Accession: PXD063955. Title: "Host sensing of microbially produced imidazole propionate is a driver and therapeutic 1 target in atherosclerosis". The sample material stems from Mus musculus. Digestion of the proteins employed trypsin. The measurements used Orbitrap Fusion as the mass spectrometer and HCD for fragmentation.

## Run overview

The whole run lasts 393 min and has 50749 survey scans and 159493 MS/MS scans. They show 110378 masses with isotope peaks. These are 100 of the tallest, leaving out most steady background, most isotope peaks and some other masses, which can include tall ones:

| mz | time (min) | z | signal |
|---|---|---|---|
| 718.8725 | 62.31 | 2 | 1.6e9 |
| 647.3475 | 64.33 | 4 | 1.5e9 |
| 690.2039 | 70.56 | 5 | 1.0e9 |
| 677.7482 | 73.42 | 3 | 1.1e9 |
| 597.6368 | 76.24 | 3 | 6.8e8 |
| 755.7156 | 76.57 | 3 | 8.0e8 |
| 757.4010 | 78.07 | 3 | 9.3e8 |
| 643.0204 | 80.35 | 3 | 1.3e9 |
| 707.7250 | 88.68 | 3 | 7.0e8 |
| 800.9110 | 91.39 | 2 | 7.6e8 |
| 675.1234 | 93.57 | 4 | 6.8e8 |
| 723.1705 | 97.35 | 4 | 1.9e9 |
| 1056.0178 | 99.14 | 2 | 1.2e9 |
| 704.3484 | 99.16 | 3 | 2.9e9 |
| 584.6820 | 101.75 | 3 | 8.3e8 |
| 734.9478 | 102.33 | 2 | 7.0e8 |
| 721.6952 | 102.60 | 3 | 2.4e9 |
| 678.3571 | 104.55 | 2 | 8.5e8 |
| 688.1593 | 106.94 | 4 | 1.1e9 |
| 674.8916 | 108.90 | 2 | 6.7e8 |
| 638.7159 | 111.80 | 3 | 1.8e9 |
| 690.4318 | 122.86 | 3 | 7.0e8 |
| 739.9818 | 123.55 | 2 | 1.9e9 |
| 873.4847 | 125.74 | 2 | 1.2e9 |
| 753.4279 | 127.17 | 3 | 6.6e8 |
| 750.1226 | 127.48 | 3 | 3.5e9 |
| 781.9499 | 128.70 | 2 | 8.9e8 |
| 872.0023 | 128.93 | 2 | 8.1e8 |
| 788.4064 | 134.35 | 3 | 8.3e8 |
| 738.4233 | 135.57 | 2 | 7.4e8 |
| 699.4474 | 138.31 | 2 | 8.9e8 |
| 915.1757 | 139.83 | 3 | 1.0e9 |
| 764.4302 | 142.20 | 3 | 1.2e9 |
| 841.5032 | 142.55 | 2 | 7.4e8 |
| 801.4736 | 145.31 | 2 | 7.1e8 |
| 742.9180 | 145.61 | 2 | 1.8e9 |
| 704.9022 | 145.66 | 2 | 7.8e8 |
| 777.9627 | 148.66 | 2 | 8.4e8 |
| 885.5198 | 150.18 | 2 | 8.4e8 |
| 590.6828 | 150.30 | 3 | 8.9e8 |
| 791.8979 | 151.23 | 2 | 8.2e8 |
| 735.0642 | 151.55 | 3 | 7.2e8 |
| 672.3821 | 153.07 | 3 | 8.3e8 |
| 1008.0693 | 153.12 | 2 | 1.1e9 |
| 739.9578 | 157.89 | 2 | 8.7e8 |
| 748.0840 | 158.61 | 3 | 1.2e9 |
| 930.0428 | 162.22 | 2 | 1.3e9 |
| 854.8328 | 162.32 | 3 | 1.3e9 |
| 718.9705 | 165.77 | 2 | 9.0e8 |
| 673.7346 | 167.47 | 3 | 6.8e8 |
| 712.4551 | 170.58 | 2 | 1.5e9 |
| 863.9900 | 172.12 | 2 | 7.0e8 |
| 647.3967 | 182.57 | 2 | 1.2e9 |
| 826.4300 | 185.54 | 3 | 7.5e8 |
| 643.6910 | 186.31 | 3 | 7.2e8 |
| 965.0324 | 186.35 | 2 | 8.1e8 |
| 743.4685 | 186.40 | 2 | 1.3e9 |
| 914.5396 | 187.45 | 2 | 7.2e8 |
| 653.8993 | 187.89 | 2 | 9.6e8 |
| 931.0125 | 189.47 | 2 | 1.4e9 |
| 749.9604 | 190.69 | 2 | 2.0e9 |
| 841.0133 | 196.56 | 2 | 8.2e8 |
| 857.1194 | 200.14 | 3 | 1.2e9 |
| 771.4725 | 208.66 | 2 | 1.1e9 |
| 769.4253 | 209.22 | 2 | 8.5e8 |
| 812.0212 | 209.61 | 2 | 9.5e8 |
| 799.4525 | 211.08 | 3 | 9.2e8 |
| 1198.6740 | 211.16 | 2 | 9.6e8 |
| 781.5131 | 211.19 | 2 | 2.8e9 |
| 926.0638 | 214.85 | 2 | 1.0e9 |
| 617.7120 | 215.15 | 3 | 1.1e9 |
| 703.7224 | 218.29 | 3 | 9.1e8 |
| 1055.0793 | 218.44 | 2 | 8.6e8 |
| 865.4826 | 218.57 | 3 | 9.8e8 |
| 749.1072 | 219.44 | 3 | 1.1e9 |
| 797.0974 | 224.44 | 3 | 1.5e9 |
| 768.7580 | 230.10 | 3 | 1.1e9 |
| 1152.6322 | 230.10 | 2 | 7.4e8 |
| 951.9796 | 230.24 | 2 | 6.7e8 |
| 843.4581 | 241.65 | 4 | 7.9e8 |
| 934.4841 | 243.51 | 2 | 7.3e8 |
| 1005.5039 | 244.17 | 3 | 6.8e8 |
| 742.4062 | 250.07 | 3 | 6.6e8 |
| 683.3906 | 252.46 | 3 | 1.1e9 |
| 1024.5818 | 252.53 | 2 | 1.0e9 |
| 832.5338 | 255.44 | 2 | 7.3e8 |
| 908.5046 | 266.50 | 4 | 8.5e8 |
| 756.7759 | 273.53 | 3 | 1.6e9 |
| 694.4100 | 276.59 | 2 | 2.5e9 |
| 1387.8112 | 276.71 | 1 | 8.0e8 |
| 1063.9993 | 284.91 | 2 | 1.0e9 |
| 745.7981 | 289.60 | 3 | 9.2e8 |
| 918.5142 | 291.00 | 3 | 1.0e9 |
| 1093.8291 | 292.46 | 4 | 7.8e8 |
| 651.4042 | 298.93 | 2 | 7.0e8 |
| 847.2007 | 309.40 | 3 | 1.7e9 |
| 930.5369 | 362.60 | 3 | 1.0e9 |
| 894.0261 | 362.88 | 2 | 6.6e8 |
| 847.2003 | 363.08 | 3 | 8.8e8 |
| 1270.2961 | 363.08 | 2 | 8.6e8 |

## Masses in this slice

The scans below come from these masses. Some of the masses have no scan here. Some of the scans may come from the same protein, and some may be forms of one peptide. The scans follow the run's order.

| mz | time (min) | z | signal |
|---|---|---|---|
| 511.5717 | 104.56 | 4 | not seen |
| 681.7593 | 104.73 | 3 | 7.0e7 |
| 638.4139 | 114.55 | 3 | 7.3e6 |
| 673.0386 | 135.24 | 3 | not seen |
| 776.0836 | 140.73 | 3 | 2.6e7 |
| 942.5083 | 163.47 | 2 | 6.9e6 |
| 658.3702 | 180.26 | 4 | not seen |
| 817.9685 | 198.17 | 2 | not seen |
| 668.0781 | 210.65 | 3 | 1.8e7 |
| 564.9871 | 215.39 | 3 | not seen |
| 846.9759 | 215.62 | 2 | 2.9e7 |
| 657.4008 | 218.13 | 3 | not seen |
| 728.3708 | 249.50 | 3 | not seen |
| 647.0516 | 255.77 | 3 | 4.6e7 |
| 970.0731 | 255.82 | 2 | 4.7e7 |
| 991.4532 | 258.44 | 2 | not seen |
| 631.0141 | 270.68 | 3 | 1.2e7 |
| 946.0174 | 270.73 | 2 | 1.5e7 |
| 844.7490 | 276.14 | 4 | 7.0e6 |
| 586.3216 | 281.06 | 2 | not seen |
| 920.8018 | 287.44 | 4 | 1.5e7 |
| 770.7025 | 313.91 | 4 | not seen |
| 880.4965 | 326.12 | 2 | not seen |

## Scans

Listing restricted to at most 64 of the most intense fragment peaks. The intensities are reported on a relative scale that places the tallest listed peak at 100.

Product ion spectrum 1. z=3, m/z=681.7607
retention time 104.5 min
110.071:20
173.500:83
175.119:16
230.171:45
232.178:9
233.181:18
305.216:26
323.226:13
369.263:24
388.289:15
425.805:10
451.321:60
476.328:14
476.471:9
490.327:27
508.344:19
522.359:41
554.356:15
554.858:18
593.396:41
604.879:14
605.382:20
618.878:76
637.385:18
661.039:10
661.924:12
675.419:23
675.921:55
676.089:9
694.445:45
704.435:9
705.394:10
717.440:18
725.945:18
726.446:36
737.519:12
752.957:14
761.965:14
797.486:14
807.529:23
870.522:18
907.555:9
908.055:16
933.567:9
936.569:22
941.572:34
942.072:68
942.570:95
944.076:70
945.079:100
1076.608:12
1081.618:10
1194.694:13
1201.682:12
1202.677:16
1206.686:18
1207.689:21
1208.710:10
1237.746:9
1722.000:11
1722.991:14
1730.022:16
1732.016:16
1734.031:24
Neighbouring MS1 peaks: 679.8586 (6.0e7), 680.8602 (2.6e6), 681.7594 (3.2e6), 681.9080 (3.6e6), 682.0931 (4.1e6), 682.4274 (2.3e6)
Hits:
1) [TMTpro]-K[TMTpro]IEQELTAAK[TMTpro] (confidence 0.99)
Protein: Charged multivesicular body protein 4b (Chmp4b, Q9D8B3)
Matched peaks:
305.216 → whole tag
369.263 → b1++
425.805 → b2++
451.321 → y1
490.327 → b3++
522.359 → y2
554.356 → b4++
554.858 → b4++ 13C
593.396 → y3
618.878 → b5++
675.419 → b6++
676.089 → p-NH3+++
694.445 → y4
725.945 → b7++
737.519 → b1
807.529 → y5
936.569 → y6

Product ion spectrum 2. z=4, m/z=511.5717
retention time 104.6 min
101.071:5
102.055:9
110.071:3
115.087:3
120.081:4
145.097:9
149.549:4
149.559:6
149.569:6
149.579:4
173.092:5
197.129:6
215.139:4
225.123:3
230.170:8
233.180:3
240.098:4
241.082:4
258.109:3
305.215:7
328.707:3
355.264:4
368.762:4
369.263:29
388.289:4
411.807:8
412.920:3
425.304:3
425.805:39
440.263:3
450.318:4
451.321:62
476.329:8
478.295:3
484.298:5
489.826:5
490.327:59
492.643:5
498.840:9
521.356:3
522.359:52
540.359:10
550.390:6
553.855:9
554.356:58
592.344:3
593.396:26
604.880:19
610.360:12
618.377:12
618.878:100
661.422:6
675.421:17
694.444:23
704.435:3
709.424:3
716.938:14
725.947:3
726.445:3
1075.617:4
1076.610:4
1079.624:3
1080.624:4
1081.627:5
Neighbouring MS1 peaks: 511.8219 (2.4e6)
The same neutral mass as scan 1, in a different charge state and at about the same time. Shared peaks include that scan's b4++, b5++, b6++, b7++, y1, y2, y3 and y4.
Hits:
1) [TMTpro]-K[TMTpro]IEQELTAAK[TMTpro] (confidence 0.99)
Protein: Charged multivesicular body protein 4b (Chmp4b, Q9D8B3)
Matched peaks:
101.071 → imm(Q)
102.055 → imm(E)
145.097 → internal-TA-CO
173.092 → internal-TA
197.129 → internal-LT-H2O
215.139 → internal-LT
240.098 → internal-EQ-H2O
258.109 → internal-EQ
305.215 → whole tag
369.263 → b1++
425.805 → b2++
451.321 → y1
490.327 → b3++
522.359 → y2
554.356 → b4++
593.396 → y3
610.360 → b5-NH3++
618.878 → b5++
675.421 → b6++
694.444 → y4
716.938 → b7-H2O++
725.947 → b7++
726.445 → b7++ 13C

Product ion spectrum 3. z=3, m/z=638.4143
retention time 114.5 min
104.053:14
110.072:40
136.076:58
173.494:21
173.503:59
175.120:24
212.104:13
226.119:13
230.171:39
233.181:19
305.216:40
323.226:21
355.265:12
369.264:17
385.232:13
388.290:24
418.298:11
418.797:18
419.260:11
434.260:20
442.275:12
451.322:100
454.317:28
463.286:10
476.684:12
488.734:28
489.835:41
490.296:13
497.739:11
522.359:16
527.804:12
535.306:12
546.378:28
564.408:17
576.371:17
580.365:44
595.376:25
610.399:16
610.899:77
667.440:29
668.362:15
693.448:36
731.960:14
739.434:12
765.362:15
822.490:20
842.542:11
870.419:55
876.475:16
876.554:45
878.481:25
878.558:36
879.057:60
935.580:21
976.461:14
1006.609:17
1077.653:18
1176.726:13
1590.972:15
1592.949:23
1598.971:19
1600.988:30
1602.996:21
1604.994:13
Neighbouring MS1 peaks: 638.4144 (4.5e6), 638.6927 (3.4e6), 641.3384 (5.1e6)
Hits:
1) [TMTpro]-K[TMTpro]VAALEIEK[TMTpro] (confidence 0.99)
Protein: Protein VAC14 homolog (Vac14, Q80WQ2)
Matched peaks:
305.216 → whole tag
369.264 → b1++
418.797 → b2++
451.322 → y1
454.317 → b3++
489.835 → b4++
546.378 → b5++
580.365 → y2
610.899 → b6++
667.440 → b7++
693.448 → y3
731.960 → b8++
822.490 → y4
935.580 → y5
1006.609 → y6
1077.653 → y7
1176.726 → y8

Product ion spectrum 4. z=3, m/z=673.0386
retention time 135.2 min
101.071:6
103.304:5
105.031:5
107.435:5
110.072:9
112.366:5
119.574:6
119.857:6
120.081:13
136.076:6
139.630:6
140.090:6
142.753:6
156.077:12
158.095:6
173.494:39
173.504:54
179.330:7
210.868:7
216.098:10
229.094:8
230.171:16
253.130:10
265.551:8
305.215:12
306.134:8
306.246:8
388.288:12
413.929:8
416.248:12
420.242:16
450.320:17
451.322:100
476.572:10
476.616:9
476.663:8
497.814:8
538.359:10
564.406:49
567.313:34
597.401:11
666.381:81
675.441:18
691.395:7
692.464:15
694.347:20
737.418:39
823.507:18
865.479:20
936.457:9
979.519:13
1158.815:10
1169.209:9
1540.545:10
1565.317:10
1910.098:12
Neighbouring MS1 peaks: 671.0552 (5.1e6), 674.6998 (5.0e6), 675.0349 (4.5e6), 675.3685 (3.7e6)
Hits:
1) [TMTpro]-DFVAQNNTMQIK[TMTpro] (confidence 0.99)
Protein: Protein VAC14 homolog (Vac14, Q80WQ2)
Matched peaks:
101.071 → imm(Q)
120.081 → imm(F)
216.098 → internal-NT
229.094 → internal-NN
305.215 → whole tag
420.242 → b1
451.322 → y1
564.406 → y2
567.313 → b2
666.381 → b3
675.441 → y3-NH3
692.464 → y3
737.418 → b4
823.507 → y4
865.479 → b5
979.519 → b6

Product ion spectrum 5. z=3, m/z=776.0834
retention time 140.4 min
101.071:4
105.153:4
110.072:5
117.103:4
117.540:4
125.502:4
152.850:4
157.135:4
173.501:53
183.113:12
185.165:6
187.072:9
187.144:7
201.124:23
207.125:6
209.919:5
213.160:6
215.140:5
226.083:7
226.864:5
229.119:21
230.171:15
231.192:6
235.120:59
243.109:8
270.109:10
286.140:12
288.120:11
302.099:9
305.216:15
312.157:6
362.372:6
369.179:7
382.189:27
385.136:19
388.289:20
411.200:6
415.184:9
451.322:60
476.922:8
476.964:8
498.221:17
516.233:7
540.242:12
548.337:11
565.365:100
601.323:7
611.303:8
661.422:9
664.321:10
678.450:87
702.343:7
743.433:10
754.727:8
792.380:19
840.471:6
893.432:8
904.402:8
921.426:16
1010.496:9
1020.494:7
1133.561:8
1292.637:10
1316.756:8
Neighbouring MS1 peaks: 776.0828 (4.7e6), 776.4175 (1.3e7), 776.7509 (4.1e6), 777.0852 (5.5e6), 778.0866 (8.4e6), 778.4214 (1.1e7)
Hits:
1) LDGETIPHFPANQEVLNK[TMTpro] (confidence 0.99)
Protein: Adenylosuccinate synthetase isozyme 2 (Adss2, P46664)
Matched peaks:
101.071 → imm(Q)
110.072 → imm(H)
185.165 → internal-VL-CO
187.072 → internal-GE
187.144 → internal-TI-CO
201.124 → a2
207.125 → internal-PH-CO
213.160 → internal-VL
215.140 → internal-TI
229.119 → b2
235.120 → internal-PH
243.109 → internal-NQ
270.109 → internal-GET-H2O
286.140 → b3
288.120 → internal-GET
302.099 → internal-DGE
305.216 → whole tag
382.189 → internal-PHF
411.200 → internal-PANQ
415.184 → b4
451.322 → y1
498.221 → b5-H2O
516.233 → b5
540.242 → internal-PANQE
548.337 → y2-NH3
565.365 → y2
611.303 → b6-H2O
661.422 → y3-NH3
664.321 → internal-PHFPAN
678.450 → y3
702.343 → b13-NH3++
840.471 → y12-H2O++
1010.496 → b9
1292.637 → b12
1316.756 → y9

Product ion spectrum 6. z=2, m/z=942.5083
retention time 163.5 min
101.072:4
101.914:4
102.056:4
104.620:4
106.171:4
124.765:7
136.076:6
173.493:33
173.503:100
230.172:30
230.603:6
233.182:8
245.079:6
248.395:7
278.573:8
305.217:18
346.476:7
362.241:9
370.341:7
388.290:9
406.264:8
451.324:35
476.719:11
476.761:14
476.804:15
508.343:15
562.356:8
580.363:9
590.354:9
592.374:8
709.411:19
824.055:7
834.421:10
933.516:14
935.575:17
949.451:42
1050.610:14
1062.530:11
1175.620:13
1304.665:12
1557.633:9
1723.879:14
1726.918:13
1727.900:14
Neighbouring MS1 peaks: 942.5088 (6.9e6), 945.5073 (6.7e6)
Hits:
1) [TMTpro]-GIDEDDLLEEK[TMTpro] (confidence 0.99)
Protein: SPT3, SAGA and STAGA complex component (Supt3, B0QZW4)
Matched peaks:
102.056 → imm(E)
305.217 → whole tag
362.241 → b1
451.324 → y1
562.356 → a3
580.363 → y2
590.354 → b3
709.411 → y3
834.421 → b5
933.516 → p-H2O++
935.575 → y5
949.451 → b6
1050.610 → y6
1062.530 → b7
1175.620 → b8
1304.665 → b9

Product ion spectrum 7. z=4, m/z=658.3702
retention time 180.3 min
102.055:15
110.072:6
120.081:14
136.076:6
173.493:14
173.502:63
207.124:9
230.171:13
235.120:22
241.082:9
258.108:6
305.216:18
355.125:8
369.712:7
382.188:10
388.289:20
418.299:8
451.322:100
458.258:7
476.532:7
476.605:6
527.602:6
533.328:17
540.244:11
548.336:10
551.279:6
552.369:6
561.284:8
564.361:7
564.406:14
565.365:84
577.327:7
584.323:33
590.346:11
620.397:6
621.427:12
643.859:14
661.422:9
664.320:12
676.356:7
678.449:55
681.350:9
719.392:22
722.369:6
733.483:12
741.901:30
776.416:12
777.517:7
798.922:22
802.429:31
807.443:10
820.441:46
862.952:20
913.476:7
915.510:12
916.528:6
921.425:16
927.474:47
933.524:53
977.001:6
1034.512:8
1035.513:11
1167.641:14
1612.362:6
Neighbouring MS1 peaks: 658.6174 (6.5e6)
Relative to scan 5, this peptide measures about 304.22 Da heavier. Shared peaks include scan 5's y1, y2 and y3. Shifted by that mass: that scan's b4 to 719.392, b5 to 820.441.
Hits:
1) [TMTpro]-LDGETIPHFPANQEVLNK[TMTpro] (confidence 0.90)
Protein: Adenylosuccinate synthetase isozyme 2 (Adss2, P46664)
Matched peaks:
102.055 → imm(E)
110.072 → imm(H)
120.081 → imm(F)
207.124 → internal-PH-CO
235.120 → internal-PH
258.108 → internal-QE
305.216 → whole tag
382.188 → internal-PHF
418.299 → b1
451.322 → y1
533.328 → b2
540.244 → internal-PANQE
548.336 → y2-NH3
565.365 → y2
584.323 → b8++
590.346 → b3
661.422 → y3-NH3
664.320 → internal-PHFPAN
678.449 → y3
719.392 → b4
741.901 → b11++
777.517 → y4
798.922 → b12++
802.429 → b5-H2O
820.441 → b5
862.952 → b13++
915.510 → b6-H2O
927.474 → b14++
933.524 → b6
977.001 → b15++
1167.641 → b8

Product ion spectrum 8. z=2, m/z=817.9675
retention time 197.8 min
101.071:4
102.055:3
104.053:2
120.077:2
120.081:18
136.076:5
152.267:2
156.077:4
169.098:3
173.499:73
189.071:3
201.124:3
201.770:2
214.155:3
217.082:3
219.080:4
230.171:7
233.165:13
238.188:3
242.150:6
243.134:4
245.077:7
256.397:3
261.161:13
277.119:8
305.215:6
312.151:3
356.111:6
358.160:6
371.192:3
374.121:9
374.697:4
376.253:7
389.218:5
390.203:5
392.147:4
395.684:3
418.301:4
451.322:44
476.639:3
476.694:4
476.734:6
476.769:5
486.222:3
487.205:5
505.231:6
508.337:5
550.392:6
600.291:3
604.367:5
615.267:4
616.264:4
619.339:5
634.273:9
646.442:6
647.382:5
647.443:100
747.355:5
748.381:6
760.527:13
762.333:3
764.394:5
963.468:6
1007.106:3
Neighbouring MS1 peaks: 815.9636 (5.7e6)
Hits:
1) FIEDELQIPVK[TMTpro] (confidence 0.99)
Protein: Adenylosuccinate synthetase isozyme 2 (Adss2, P46664)
Matched peaks:
101.071 → imm(Q)
102.055 → imm(E)
120.081 → imm(F)
214.155 → internal-LQ-CO
217.082 → internal-ED-CO
233.165 → a2
242.150 → internal-LQ
243.134 → internal-IE
245.077 → internal-ED
261.161 → b2
305.215 → whole tag
356.111 → internal-EDE-H2O
358.160 → internal-IED
371.192 → internal-ELQ
374.121 → internal-EDE
390.203 → b3
451.322 → y1
486.222 → internal-DELQ
487.205 → internal-IEDE
505.231 → b4
550.392 → y2
616.264 → b5-H2O
634.273 → b5
647.443 → y3
747.355 → b6
760.527 → y4

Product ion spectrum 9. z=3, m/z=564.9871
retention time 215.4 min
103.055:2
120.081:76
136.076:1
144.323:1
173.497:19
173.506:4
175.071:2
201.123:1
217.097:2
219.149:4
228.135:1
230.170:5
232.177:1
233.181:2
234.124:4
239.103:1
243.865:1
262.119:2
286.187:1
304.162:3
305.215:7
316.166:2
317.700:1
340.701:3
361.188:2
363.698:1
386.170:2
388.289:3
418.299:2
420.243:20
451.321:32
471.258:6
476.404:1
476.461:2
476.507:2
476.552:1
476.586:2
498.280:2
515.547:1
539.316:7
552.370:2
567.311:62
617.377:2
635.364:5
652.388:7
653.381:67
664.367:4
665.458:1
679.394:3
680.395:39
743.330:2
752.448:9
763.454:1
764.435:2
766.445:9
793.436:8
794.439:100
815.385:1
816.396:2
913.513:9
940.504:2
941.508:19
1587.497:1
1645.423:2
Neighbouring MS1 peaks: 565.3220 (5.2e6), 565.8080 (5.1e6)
Hits:
1) [TMTpro]-DFINFVSDK[TMTpro] (confidence 0.99)
Protein: Thioredoxin-related transmembrane protein 1 (Tmx1, Q8VBT0)
Matched peaks:
120.081 → imm(F)
228.135 → internal-IN
234.124 → internal-NF-CO
262.119 → internal-NF
305.215 → whole tag
361.188 → internal-NFV
420.243 → b1
451.321 → y1
498.280 → y6-H2O++
539.316 → a2
567.311 → b2
635.364 → y3-H2O
653.381 → y3
680.395 → b3
752.448 → y4
766.445 → a4
794.439 → b4
913.513 → a5
941.508 → b5

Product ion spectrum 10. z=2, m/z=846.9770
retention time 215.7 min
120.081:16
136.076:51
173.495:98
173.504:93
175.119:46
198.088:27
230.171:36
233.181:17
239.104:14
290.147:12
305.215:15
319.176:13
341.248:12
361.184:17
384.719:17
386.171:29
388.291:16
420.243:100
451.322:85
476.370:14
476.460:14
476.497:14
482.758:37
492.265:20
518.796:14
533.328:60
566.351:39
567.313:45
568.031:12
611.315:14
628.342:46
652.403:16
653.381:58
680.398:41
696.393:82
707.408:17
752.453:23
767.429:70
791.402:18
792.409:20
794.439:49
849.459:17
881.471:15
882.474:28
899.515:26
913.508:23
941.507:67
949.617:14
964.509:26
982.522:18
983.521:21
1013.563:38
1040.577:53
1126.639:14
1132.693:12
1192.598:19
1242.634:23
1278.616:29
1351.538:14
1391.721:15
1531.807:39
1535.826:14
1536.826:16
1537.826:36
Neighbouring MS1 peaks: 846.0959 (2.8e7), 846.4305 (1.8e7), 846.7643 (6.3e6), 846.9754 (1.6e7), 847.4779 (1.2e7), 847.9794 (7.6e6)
Same neutral mass as scan 9, at another charge and at about the same time. Shared peaks include that scan's b1, b2, b3, b4, b5, y1, y3 and y4.
Hits:
1) [TMTpro]-DFINFVSDK[TMTpro] (confidence 0.99)
Protein: Thioredoxin-related transmembrane protein 1 (Tmx1, Q8VBT0)
Matched peaks:
120.081 → imm(F)
305.215 → whole tag
420.243 → b1
451.322 → y1
566.351 → y2
567.313 → b2
652.403 → a3
653.381 → y3
680.398 → b3
752.453 → y4
794.439 → b4
899.515 → y5
913.508 → a5
941.507 → b5
1013.563 → y6
1040.577 → b6
1126.639 → y7
1242.634 → b8
Probable co-eluting peptide: [TMTpro]-DLYANTVLSGGTTM[Oxidation]YPGIADR [z=3] - y1 175.119, y2 290.147, y3 361.184, b2 533.328, y6 628.342, b3 696.393, b4 767.429, y7 791.402, b5 881.471, b6 982.522

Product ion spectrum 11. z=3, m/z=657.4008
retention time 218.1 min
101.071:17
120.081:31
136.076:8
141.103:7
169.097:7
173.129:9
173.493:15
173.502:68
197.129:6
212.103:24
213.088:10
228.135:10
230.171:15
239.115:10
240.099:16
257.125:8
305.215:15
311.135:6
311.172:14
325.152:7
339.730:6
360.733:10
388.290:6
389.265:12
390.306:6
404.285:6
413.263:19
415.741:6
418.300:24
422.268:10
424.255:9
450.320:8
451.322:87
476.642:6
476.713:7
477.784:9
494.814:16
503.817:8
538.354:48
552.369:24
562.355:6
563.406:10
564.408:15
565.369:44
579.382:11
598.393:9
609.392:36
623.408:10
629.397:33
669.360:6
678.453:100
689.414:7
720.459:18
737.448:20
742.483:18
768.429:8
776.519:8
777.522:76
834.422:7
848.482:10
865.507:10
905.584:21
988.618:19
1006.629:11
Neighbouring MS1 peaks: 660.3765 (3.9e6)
Hits:
1) [TMTpro]-LFLVQTVQQASK[TMTpro] (confidence 0.99)
Protein: Latexin (Lxn, P70202)
Matched peaks:
101.071 → imm(Q)
120.081 → imm(F)
228.135 → internal-VQ
257.125 → internal-QQ
305.215 → whole tag
390.306 → a1
418.300 → b1
424.255 → y5-H2O++
451.322 → y1
538.354 → y2
565.369 → b2
609.392 → y3
678.453 → b3
737.448 → y4
777.522 → b4
848.482 → y5-NH3
865.507 → y5
905.584 → b5
988.618 → b6-H2O
1006.629 → b6

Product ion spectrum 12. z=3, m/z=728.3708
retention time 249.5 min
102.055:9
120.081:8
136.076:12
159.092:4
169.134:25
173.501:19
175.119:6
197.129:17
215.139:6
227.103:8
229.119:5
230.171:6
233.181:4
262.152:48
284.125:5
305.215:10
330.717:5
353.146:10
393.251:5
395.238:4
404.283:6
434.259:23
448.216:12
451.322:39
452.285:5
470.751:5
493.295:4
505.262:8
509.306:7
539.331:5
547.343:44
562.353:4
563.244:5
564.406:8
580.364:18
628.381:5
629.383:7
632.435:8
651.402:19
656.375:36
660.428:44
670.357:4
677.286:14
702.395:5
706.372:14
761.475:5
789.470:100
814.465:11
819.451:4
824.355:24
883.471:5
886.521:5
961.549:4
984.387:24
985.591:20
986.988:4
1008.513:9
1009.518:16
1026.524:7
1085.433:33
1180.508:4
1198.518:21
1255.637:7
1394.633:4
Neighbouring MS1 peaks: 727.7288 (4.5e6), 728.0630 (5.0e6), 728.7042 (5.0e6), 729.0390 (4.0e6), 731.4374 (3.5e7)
Hits:
1) [TMTpro]-ELIEPVLTC[Carbamidomethyl]FNDADSR (confidence 0.99)
Protein: Protein VAC14 homolog (Vac14, Q80WQ2)
Matched peaks:
102.055 → imm(E)
120.081 → imm(F)
169.134 → internal-PV-CO
175.119 → y1
197.129 → internal-PV
215.139 → internal-LT
227.103 → internal-EP
262.152 → y2
305.215 → whole tag
434.259 → b1
448.216 → y4
547.343 → b2
563.244 → y5
632.435 → a3
660.428 → b3
677.286 → y6
761.475 → a4
789.470 → b4
824.355 → y7
886.521 → b5
984.387 → y8
985.591 → b6
1085.433 → y9
1180.508 → y10-H2O
1198.518 → y10
1394.633 → y12
Probable co-eluting peptide: [TMTpro]-FGFPEGSVELYAEK[TMTpro] [z=3] - y1 451.322, b2 509.306, y2 580.364, y3 651.402, b3 656.375, y4 814.465, b7 1026.524

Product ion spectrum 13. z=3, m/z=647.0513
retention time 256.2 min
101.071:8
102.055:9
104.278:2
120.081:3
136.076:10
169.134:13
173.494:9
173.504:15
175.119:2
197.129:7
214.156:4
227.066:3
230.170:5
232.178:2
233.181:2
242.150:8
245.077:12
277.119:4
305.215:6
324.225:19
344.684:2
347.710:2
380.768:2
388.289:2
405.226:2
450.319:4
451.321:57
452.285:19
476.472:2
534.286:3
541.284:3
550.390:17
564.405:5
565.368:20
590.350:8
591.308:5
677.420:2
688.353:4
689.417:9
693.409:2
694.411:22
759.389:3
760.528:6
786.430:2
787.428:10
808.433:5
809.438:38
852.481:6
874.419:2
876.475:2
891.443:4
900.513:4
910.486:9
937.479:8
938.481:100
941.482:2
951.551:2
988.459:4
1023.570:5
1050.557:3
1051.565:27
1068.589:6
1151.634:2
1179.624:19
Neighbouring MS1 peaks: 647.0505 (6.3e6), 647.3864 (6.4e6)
Relative to scan 8, the neutral mass is about 304.21 Da heavier. Recurring here: scan 8's y1, y2 and y4. Moved by the same mass: scan 8's b2 to 565.368, b3 to 694.411, b4 to 809.438, b5 to 938.481, b6 to 1051.565.
Hits:
1) [TMTpro]-FIEDELQIPVK[TMTpro] (confidence 0.99)
Protein: Adenylosuccinate synthetase isozyme 2 (Adss2, P46664)
Matched peaks:
101.071 → imm(Q)
102.055 → imm(E)
120.081 → imm(F)
169.134 → internal-PV-CO
197.129 → internal-PV
214.156 → internal-LQ-CO
227.066 → internal-ED-H2O
242.150 → internal-LQ
245.077 → internal-ED
305.215 → whole tag
324.225 → y3++
380.768 → y4++
451.321 → y1
452.285 → b1
550.390 → y2
565.368 → b2
694.411 → b3
760.528 → y4
809.438 → b4
910.486 → a5
938.481 → b5
1023.570 → a6
1051.565 → b6
1151.634 → a7
1179.624 → b7

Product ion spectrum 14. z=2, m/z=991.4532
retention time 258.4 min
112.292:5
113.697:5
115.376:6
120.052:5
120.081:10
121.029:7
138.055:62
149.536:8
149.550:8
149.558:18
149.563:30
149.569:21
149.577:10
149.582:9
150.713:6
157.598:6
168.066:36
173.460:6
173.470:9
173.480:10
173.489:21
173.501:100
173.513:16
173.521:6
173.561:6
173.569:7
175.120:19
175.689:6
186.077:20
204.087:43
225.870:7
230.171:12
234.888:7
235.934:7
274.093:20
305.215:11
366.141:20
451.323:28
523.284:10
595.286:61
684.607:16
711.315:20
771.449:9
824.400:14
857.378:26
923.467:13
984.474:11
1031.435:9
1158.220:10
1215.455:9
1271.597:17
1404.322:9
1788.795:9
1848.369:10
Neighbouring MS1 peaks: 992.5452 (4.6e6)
Hits:
1) [TMTpro]-MC[Carbamidomethyl]DLVSDFDGFSER (confidence 0.90)
Protein: Adenylosuccinate synthetase isozyme 2 (Adss2, P46664)
Matched peaks:
120.081 → imm(F)
175.120 → y1
305.215 → whole tag
595.286 → y5
711.315 → b3
824.400 → b4
857.378 → y7
923.467 → b5
1271.597 → y11

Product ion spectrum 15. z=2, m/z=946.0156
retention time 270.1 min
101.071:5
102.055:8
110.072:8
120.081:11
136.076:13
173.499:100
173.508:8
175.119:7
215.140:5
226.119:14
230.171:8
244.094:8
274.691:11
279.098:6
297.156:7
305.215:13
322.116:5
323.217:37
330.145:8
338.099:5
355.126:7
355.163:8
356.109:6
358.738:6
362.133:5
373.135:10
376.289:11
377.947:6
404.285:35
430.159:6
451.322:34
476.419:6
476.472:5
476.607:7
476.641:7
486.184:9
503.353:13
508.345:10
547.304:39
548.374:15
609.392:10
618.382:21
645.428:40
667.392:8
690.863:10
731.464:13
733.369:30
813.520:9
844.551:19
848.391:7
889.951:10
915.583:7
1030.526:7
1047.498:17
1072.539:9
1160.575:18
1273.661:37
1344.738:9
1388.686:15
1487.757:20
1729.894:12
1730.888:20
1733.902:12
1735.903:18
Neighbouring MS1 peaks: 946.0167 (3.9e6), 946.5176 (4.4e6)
Hits:
1) [TMTpro]-VVDLLAQDADIVC[Carbamidomethyl]R (confidence 0.99)
Protein: Adenylosuccinate synthetase isozyme 2 (Adss2, P46664)
Matched peaks:
101.071 → imm(Q)
175.119 → y1
305.215 → whole tag
376.289 → a1
404.285 → b1
430.159 → internal-QDAD
503.353 → b2
547.304 → y4
618.382 → b3
731.464 → b4
733.369 → y6
844.551 → b5
848.391 → y7
915.583 → b6
1047.498 → y9
1160.575 → y10
1273.661 → y11
1344.738 → b10
1388.686 → y12
1487.757 → y13

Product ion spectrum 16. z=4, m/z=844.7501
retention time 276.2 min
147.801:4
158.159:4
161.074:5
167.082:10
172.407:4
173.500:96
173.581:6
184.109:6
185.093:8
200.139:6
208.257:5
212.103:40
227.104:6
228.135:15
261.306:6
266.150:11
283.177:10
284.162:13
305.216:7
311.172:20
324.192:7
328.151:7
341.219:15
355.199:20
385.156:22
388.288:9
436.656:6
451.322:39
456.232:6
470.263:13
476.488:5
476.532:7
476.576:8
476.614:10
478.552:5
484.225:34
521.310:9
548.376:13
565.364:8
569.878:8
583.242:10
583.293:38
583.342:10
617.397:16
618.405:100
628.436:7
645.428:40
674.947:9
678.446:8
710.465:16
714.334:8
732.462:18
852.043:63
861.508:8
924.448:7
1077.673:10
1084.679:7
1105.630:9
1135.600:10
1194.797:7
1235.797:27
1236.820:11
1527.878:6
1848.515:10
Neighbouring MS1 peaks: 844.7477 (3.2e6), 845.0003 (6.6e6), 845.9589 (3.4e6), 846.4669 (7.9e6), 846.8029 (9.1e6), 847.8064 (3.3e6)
Hits:
1) NLLEISGPETVPLPNVPSVALPSK[TMTpro]PAK[TMTpro] (confidence 0.90)
Protein: Charged multivesicular body protein 4b (Chmp4b, Q9D8B3)
Matched peaks:
200.139 → a2
228.135 → b2
266.150 → internal-VPS-H2O
284.162 → internal-VPS
305.216 → whole tag
311.172 → internal-PNV
324.192 → b3-NH3
328.151 → internal-PET
341.219 → b3
355.199 → internal-ISGP
451.322 → y1
470.263 → b4
521.310 → internal-PLPNV
569.878 → y5++
583.342 → b5
617.397 → internal-PSK[TMTpro]
618.405 → y6++
674.947 → y7++
710.465 → y8++
852.043 → y11++
1135.600 → b11-H2O
1235.797 → y6

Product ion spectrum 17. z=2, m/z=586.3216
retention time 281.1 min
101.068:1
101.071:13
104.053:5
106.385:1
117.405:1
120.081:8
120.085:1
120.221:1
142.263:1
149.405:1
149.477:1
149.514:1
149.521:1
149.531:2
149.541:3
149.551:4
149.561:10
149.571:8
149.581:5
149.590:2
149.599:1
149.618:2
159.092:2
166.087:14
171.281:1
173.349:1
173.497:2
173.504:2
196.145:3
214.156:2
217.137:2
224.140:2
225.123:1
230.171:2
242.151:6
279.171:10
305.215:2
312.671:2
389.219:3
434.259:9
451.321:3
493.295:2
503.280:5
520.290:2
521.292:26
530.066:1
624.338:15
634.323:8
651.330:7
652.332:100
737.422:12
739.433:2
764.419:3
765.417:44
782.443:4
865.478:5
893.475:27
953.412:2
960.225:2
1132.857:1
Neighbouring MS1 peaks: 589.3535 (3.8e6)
Hits:
1) [TMTpro]-ESMIQLF (confidence 0.99)
Protein: Adenylosuccinate synthetase isozyme 2 (Adss2, P46664) (or a close relative)
Matched peaks:
101.071 → imm(Q)
104.053 → imm(M)
120.081 → imm(F)
166.087 → y1
214.156 → internal-IQ-CO
242.151 → internal-IQ
279.171 → y2
305.215 → whole tag
389.219 → y3-H2O
434.259 → b1
493.295 → a2
503.280 → b2-H2O
521.292 → b2
624.338 → a3
634.323 → b3-H2O
652.332 → b3
737.422 → a4
765.417 → b4
865.478 → a5
893.475 → b5

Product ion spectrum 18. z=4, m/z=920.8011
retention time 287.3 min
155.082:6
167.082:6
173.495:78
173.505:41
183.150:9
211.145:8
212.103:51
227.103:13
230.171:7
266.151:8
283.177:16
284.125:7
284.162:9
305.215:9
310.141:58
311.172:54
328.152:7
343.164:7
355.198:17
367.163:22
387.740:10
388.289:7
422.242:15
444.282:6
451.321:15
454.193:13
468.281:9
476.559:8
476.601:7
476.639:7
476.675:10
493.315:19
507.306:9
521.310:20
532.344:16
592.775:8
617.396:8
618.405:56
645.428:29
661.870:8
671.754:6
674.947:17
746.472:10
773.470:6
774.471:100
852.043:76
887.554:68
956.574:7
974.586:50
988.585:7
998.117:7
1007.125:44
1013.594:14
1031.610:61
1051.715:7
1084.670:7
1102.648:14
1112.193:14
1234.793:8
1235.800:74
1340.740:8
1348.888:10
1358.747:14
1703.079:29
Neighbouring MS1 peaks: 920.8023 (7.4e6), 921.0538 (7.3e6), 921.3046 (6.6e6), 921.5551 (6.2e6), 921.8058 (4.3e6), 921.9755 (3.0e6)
Compared with scan 16, the neutral mass is about 304.20 Da heavier. The peaks in common include scan 16's y1, y6, y6++, y7++ and y11++. Shifted by that mass: scan 16's b2 to 532.344, b3 to 645.428, b4 to 774.471, b5 to 887.554.
Hits:
1) [TMTpro]-NLLEISGPETVPLPNVPSVALPSK[TMTpro]PAK[TMTpro] (confidence 0.99)
Protein: Charged multivesicular body protein 4b (Chmp4b, Q9D8B3)
Matched peaks:
155.082 → internal-GP
183.150 → internal-PL-CO
211.145 → internal-PL
212.103 → internal-PN
227.103 → internal-PE
266.151 → internal-VPS-H2O
284.125 → internal-GPE
284.162 → internal-VPS
305.215 → whole tag
310.141 → internal-PET-H2O
311.172 → internal-PNV
328.152 → internal-PET
355.198 → internal-ISGP
422.242 → internal-PLPN
451.321 → y1
468.281 → internal-PSVAL
521.310 → internal-PLPNV
532.344 → b2
617.396 → internal-PSK[TMTpro]
618.405 → y6++
645.428 → b3
671.754 → y14+++
674.947 → y7++
746.472 → a4
774.471 → b4
852.043 → y11++
887.554 → b5
956.574 → b6-H2O
974.586 → b6
998.117 → y14-H2O++
1007.125 → y14++
1013.594 → b7-H2O
1031.610 → b7
1051.715 → y4
1112.193 → y16++
1235.800 → y6
1340.740 → b10-H2O
1348.888 → y7
1358.747 → b10
1703.079 → y11

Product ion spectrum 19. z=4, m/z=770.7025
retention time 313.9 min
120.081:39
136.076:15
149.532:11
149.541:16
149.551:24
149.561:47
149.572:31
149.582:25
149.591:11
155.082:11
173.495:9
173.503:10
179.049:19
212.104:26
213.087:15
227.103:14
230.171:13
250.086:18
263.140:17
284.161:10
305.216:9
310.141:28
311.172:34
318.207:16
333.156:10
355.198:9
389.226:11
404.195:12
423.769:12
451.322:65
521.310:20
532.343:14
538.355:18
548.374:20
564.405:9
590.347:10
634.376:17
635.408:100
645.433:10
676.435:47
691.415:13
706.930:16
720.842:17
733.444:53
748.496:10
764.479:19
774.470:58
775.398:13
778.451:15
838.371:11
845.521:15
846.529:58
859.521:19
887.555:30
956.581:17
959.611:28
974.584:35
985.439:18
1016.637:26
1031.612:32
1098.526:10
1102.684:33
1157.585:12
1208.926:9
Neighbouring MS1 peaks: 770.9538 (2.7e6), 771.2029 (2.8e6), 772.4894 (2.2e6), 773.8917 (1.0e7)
Compared with scan 18, the neutral mass is about 600.39 Da lighter. Recurring here: that scan's b2, b3, b4, b5, b6, b7 and y1. Moved by the same mass, divided by the ion's charge: that scan's y6 to 635.408 (y3 here), y6++ to 318.207 (y3++ here), y7 to 748.496 (y4 here), y11 to 1102.684 (y8 here), y14++ to 706.930 (y11++ here).
Hits:
1) [TMTpro]-NLLEISGPETVPLPNVPSVALPSK[TMTpro] (confidence 0.99)
Protein: Charged multivesicular body protein 4b (Chmp4b, Q9D8B3)
Matched peaks:
284.161 → internal-VPS
305.216 → whole tag
311.172 → internal-PNV
318.207 → y3++
355.198 → internal-ISGP
451.322 → y1
521.310 → internal-PLPNV
532.343 → b2
538.355 → y2
635.408 → y3
645.433 → b3
706.930 → y11++
748.496 → y4
774.470 → b4
887.555 → b5
956.581 → b6-H2O
974.584 → b6
1031.612 → b7
1102.684 → y8

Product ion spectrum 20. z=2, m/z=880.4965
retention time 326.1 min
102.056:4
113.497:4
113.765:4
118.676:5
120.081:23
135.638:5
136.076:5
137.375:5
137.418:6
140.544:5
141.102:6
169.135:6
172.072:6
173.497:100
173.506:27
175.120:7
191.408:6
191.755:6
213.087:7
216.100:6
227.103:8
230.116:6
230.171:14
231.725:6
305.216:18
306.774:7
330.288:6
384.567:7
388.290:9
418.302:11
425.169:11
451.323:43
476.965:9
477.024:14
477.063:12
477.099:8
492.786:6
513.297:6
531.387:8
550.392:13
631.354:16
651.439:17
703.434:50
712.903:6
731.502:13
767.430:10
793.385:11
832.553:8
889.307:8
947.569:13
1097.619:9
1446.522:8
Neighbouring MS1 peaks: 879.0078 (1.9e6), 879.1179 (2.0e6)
Hits: unknown

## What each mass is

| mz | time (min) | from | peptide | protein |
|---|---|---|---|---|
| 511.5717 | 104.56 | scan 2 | [TMTpro]-K[TMTpro]IEQELTAAK[TMTpro] | Chmp4b |
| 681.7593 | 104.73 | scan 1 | [TMTpro]-K[TMTpro]IEQELTAAK[TMTpro] | Chmp4b |
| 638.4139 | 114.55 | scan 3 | [TMTpro]-K[TMTpro]VAALEIEK[TMTpro] | Vac14 |
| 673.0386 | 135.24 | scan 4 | [TMTpro]-DFVAQNNTMQIK[TMTpro] | Vac14 |
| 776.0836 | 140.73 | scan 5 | LDGETIPHFPANQEVLNK[TMTpro] | Adss2 |
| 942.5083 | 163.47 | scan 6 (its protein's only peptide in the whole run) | [TMTpro]-GIDEDDLLEEK[TMTpro] | Supt3 (rests on one peptide) |
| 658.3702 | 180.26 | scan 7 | [TMTpro]-LDGETIPHFPANQEVLNK[TMTpro] | Adss2 |
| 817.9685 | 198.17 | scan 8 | FIEDELQIPVK[TMTpro] | Adss2 |
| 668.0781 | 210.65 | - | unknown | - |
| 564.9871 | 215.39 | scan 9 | [TMTpro]-DFINFVSDK[TMTpro] | Tmx1 |
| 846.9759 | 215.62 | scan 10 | [TMTpro]-DFINFVSDK[TMTpro] | Tmx1 |
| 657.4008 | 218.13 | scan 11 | [TMTpro]-LFLVQTVQQASK[TMTpro] | Lxn |
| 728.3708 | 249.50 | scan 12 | [TMTpro]-ELIEPVLTC[Carbamidomethyl]FNDADSR | Vac14 |
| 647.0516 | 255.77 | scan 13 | [TMTpro]-FIEDELQIPVK[TMTpro] | Adss2 |
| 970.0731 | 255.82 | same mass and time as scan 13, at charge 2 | [TMTpro]-FIEDELQIPVK[TMTpro] | Adss2 |
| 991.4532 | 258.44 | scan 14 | [TMTpro]-MC[Carbamidomethyl]DLVSDFDGFSER | Adss2 |
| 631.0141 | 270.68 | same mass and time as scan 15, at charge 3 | [TMTpro]-VVDLLAQDADIVC[Carbamidomethyl]R | Adss2 |
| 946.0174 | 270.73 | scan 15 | [TMTpro]-VVDLLAQDADIVC[Carbamidomethyl]R | Adss2 |
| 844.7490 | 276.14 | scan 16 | NLLEISGPETVPLPNVPSVALPSK[TMTpro]PAK[TMTpro] | Chmp4b |
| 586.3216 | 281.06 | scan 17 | [TMTpro]-ESMIQLF | Adss2 (or a close relative) |
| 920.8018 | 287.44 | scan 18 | [TMTpro]-NLLEISGPETVPLPNVPSVALPSK[TMTpro]PAK[TMTpro] | Chmp4b |
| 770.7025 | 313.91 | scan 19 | [TMTpro]-NLLEISGPETVPLPNVPSVALPSK[TMTpro] | Chmp4b |
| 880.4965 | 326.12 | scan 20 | unknown | - |

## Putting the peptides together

- Scans 1, 2, 16, 18 and 19: 3 peptides of Charged multivesicular body protein 4b (Chmp4b, Q9D8B3). These scans cover residues 46-55 and 179-205 of its 224 residues.
- Scans 3, 4 and 12: 3 peptides of Protein VAC14 homolog (Vac14, Q80WQ2). These scans cover residues 27-35, 39-50 and 93-108 of its 782 residues.
- Scans 5, 7, 8, 13, 14, 15 and 17: 5 peptides of Adenylosuccinate synthetase isozyme 2 (Adss2, P46664). These scans cover residues 46-59, 181-194, 380-397, 431-441 and 450-456 of its 456 residues. 1 of the peptides could also come from a close relative.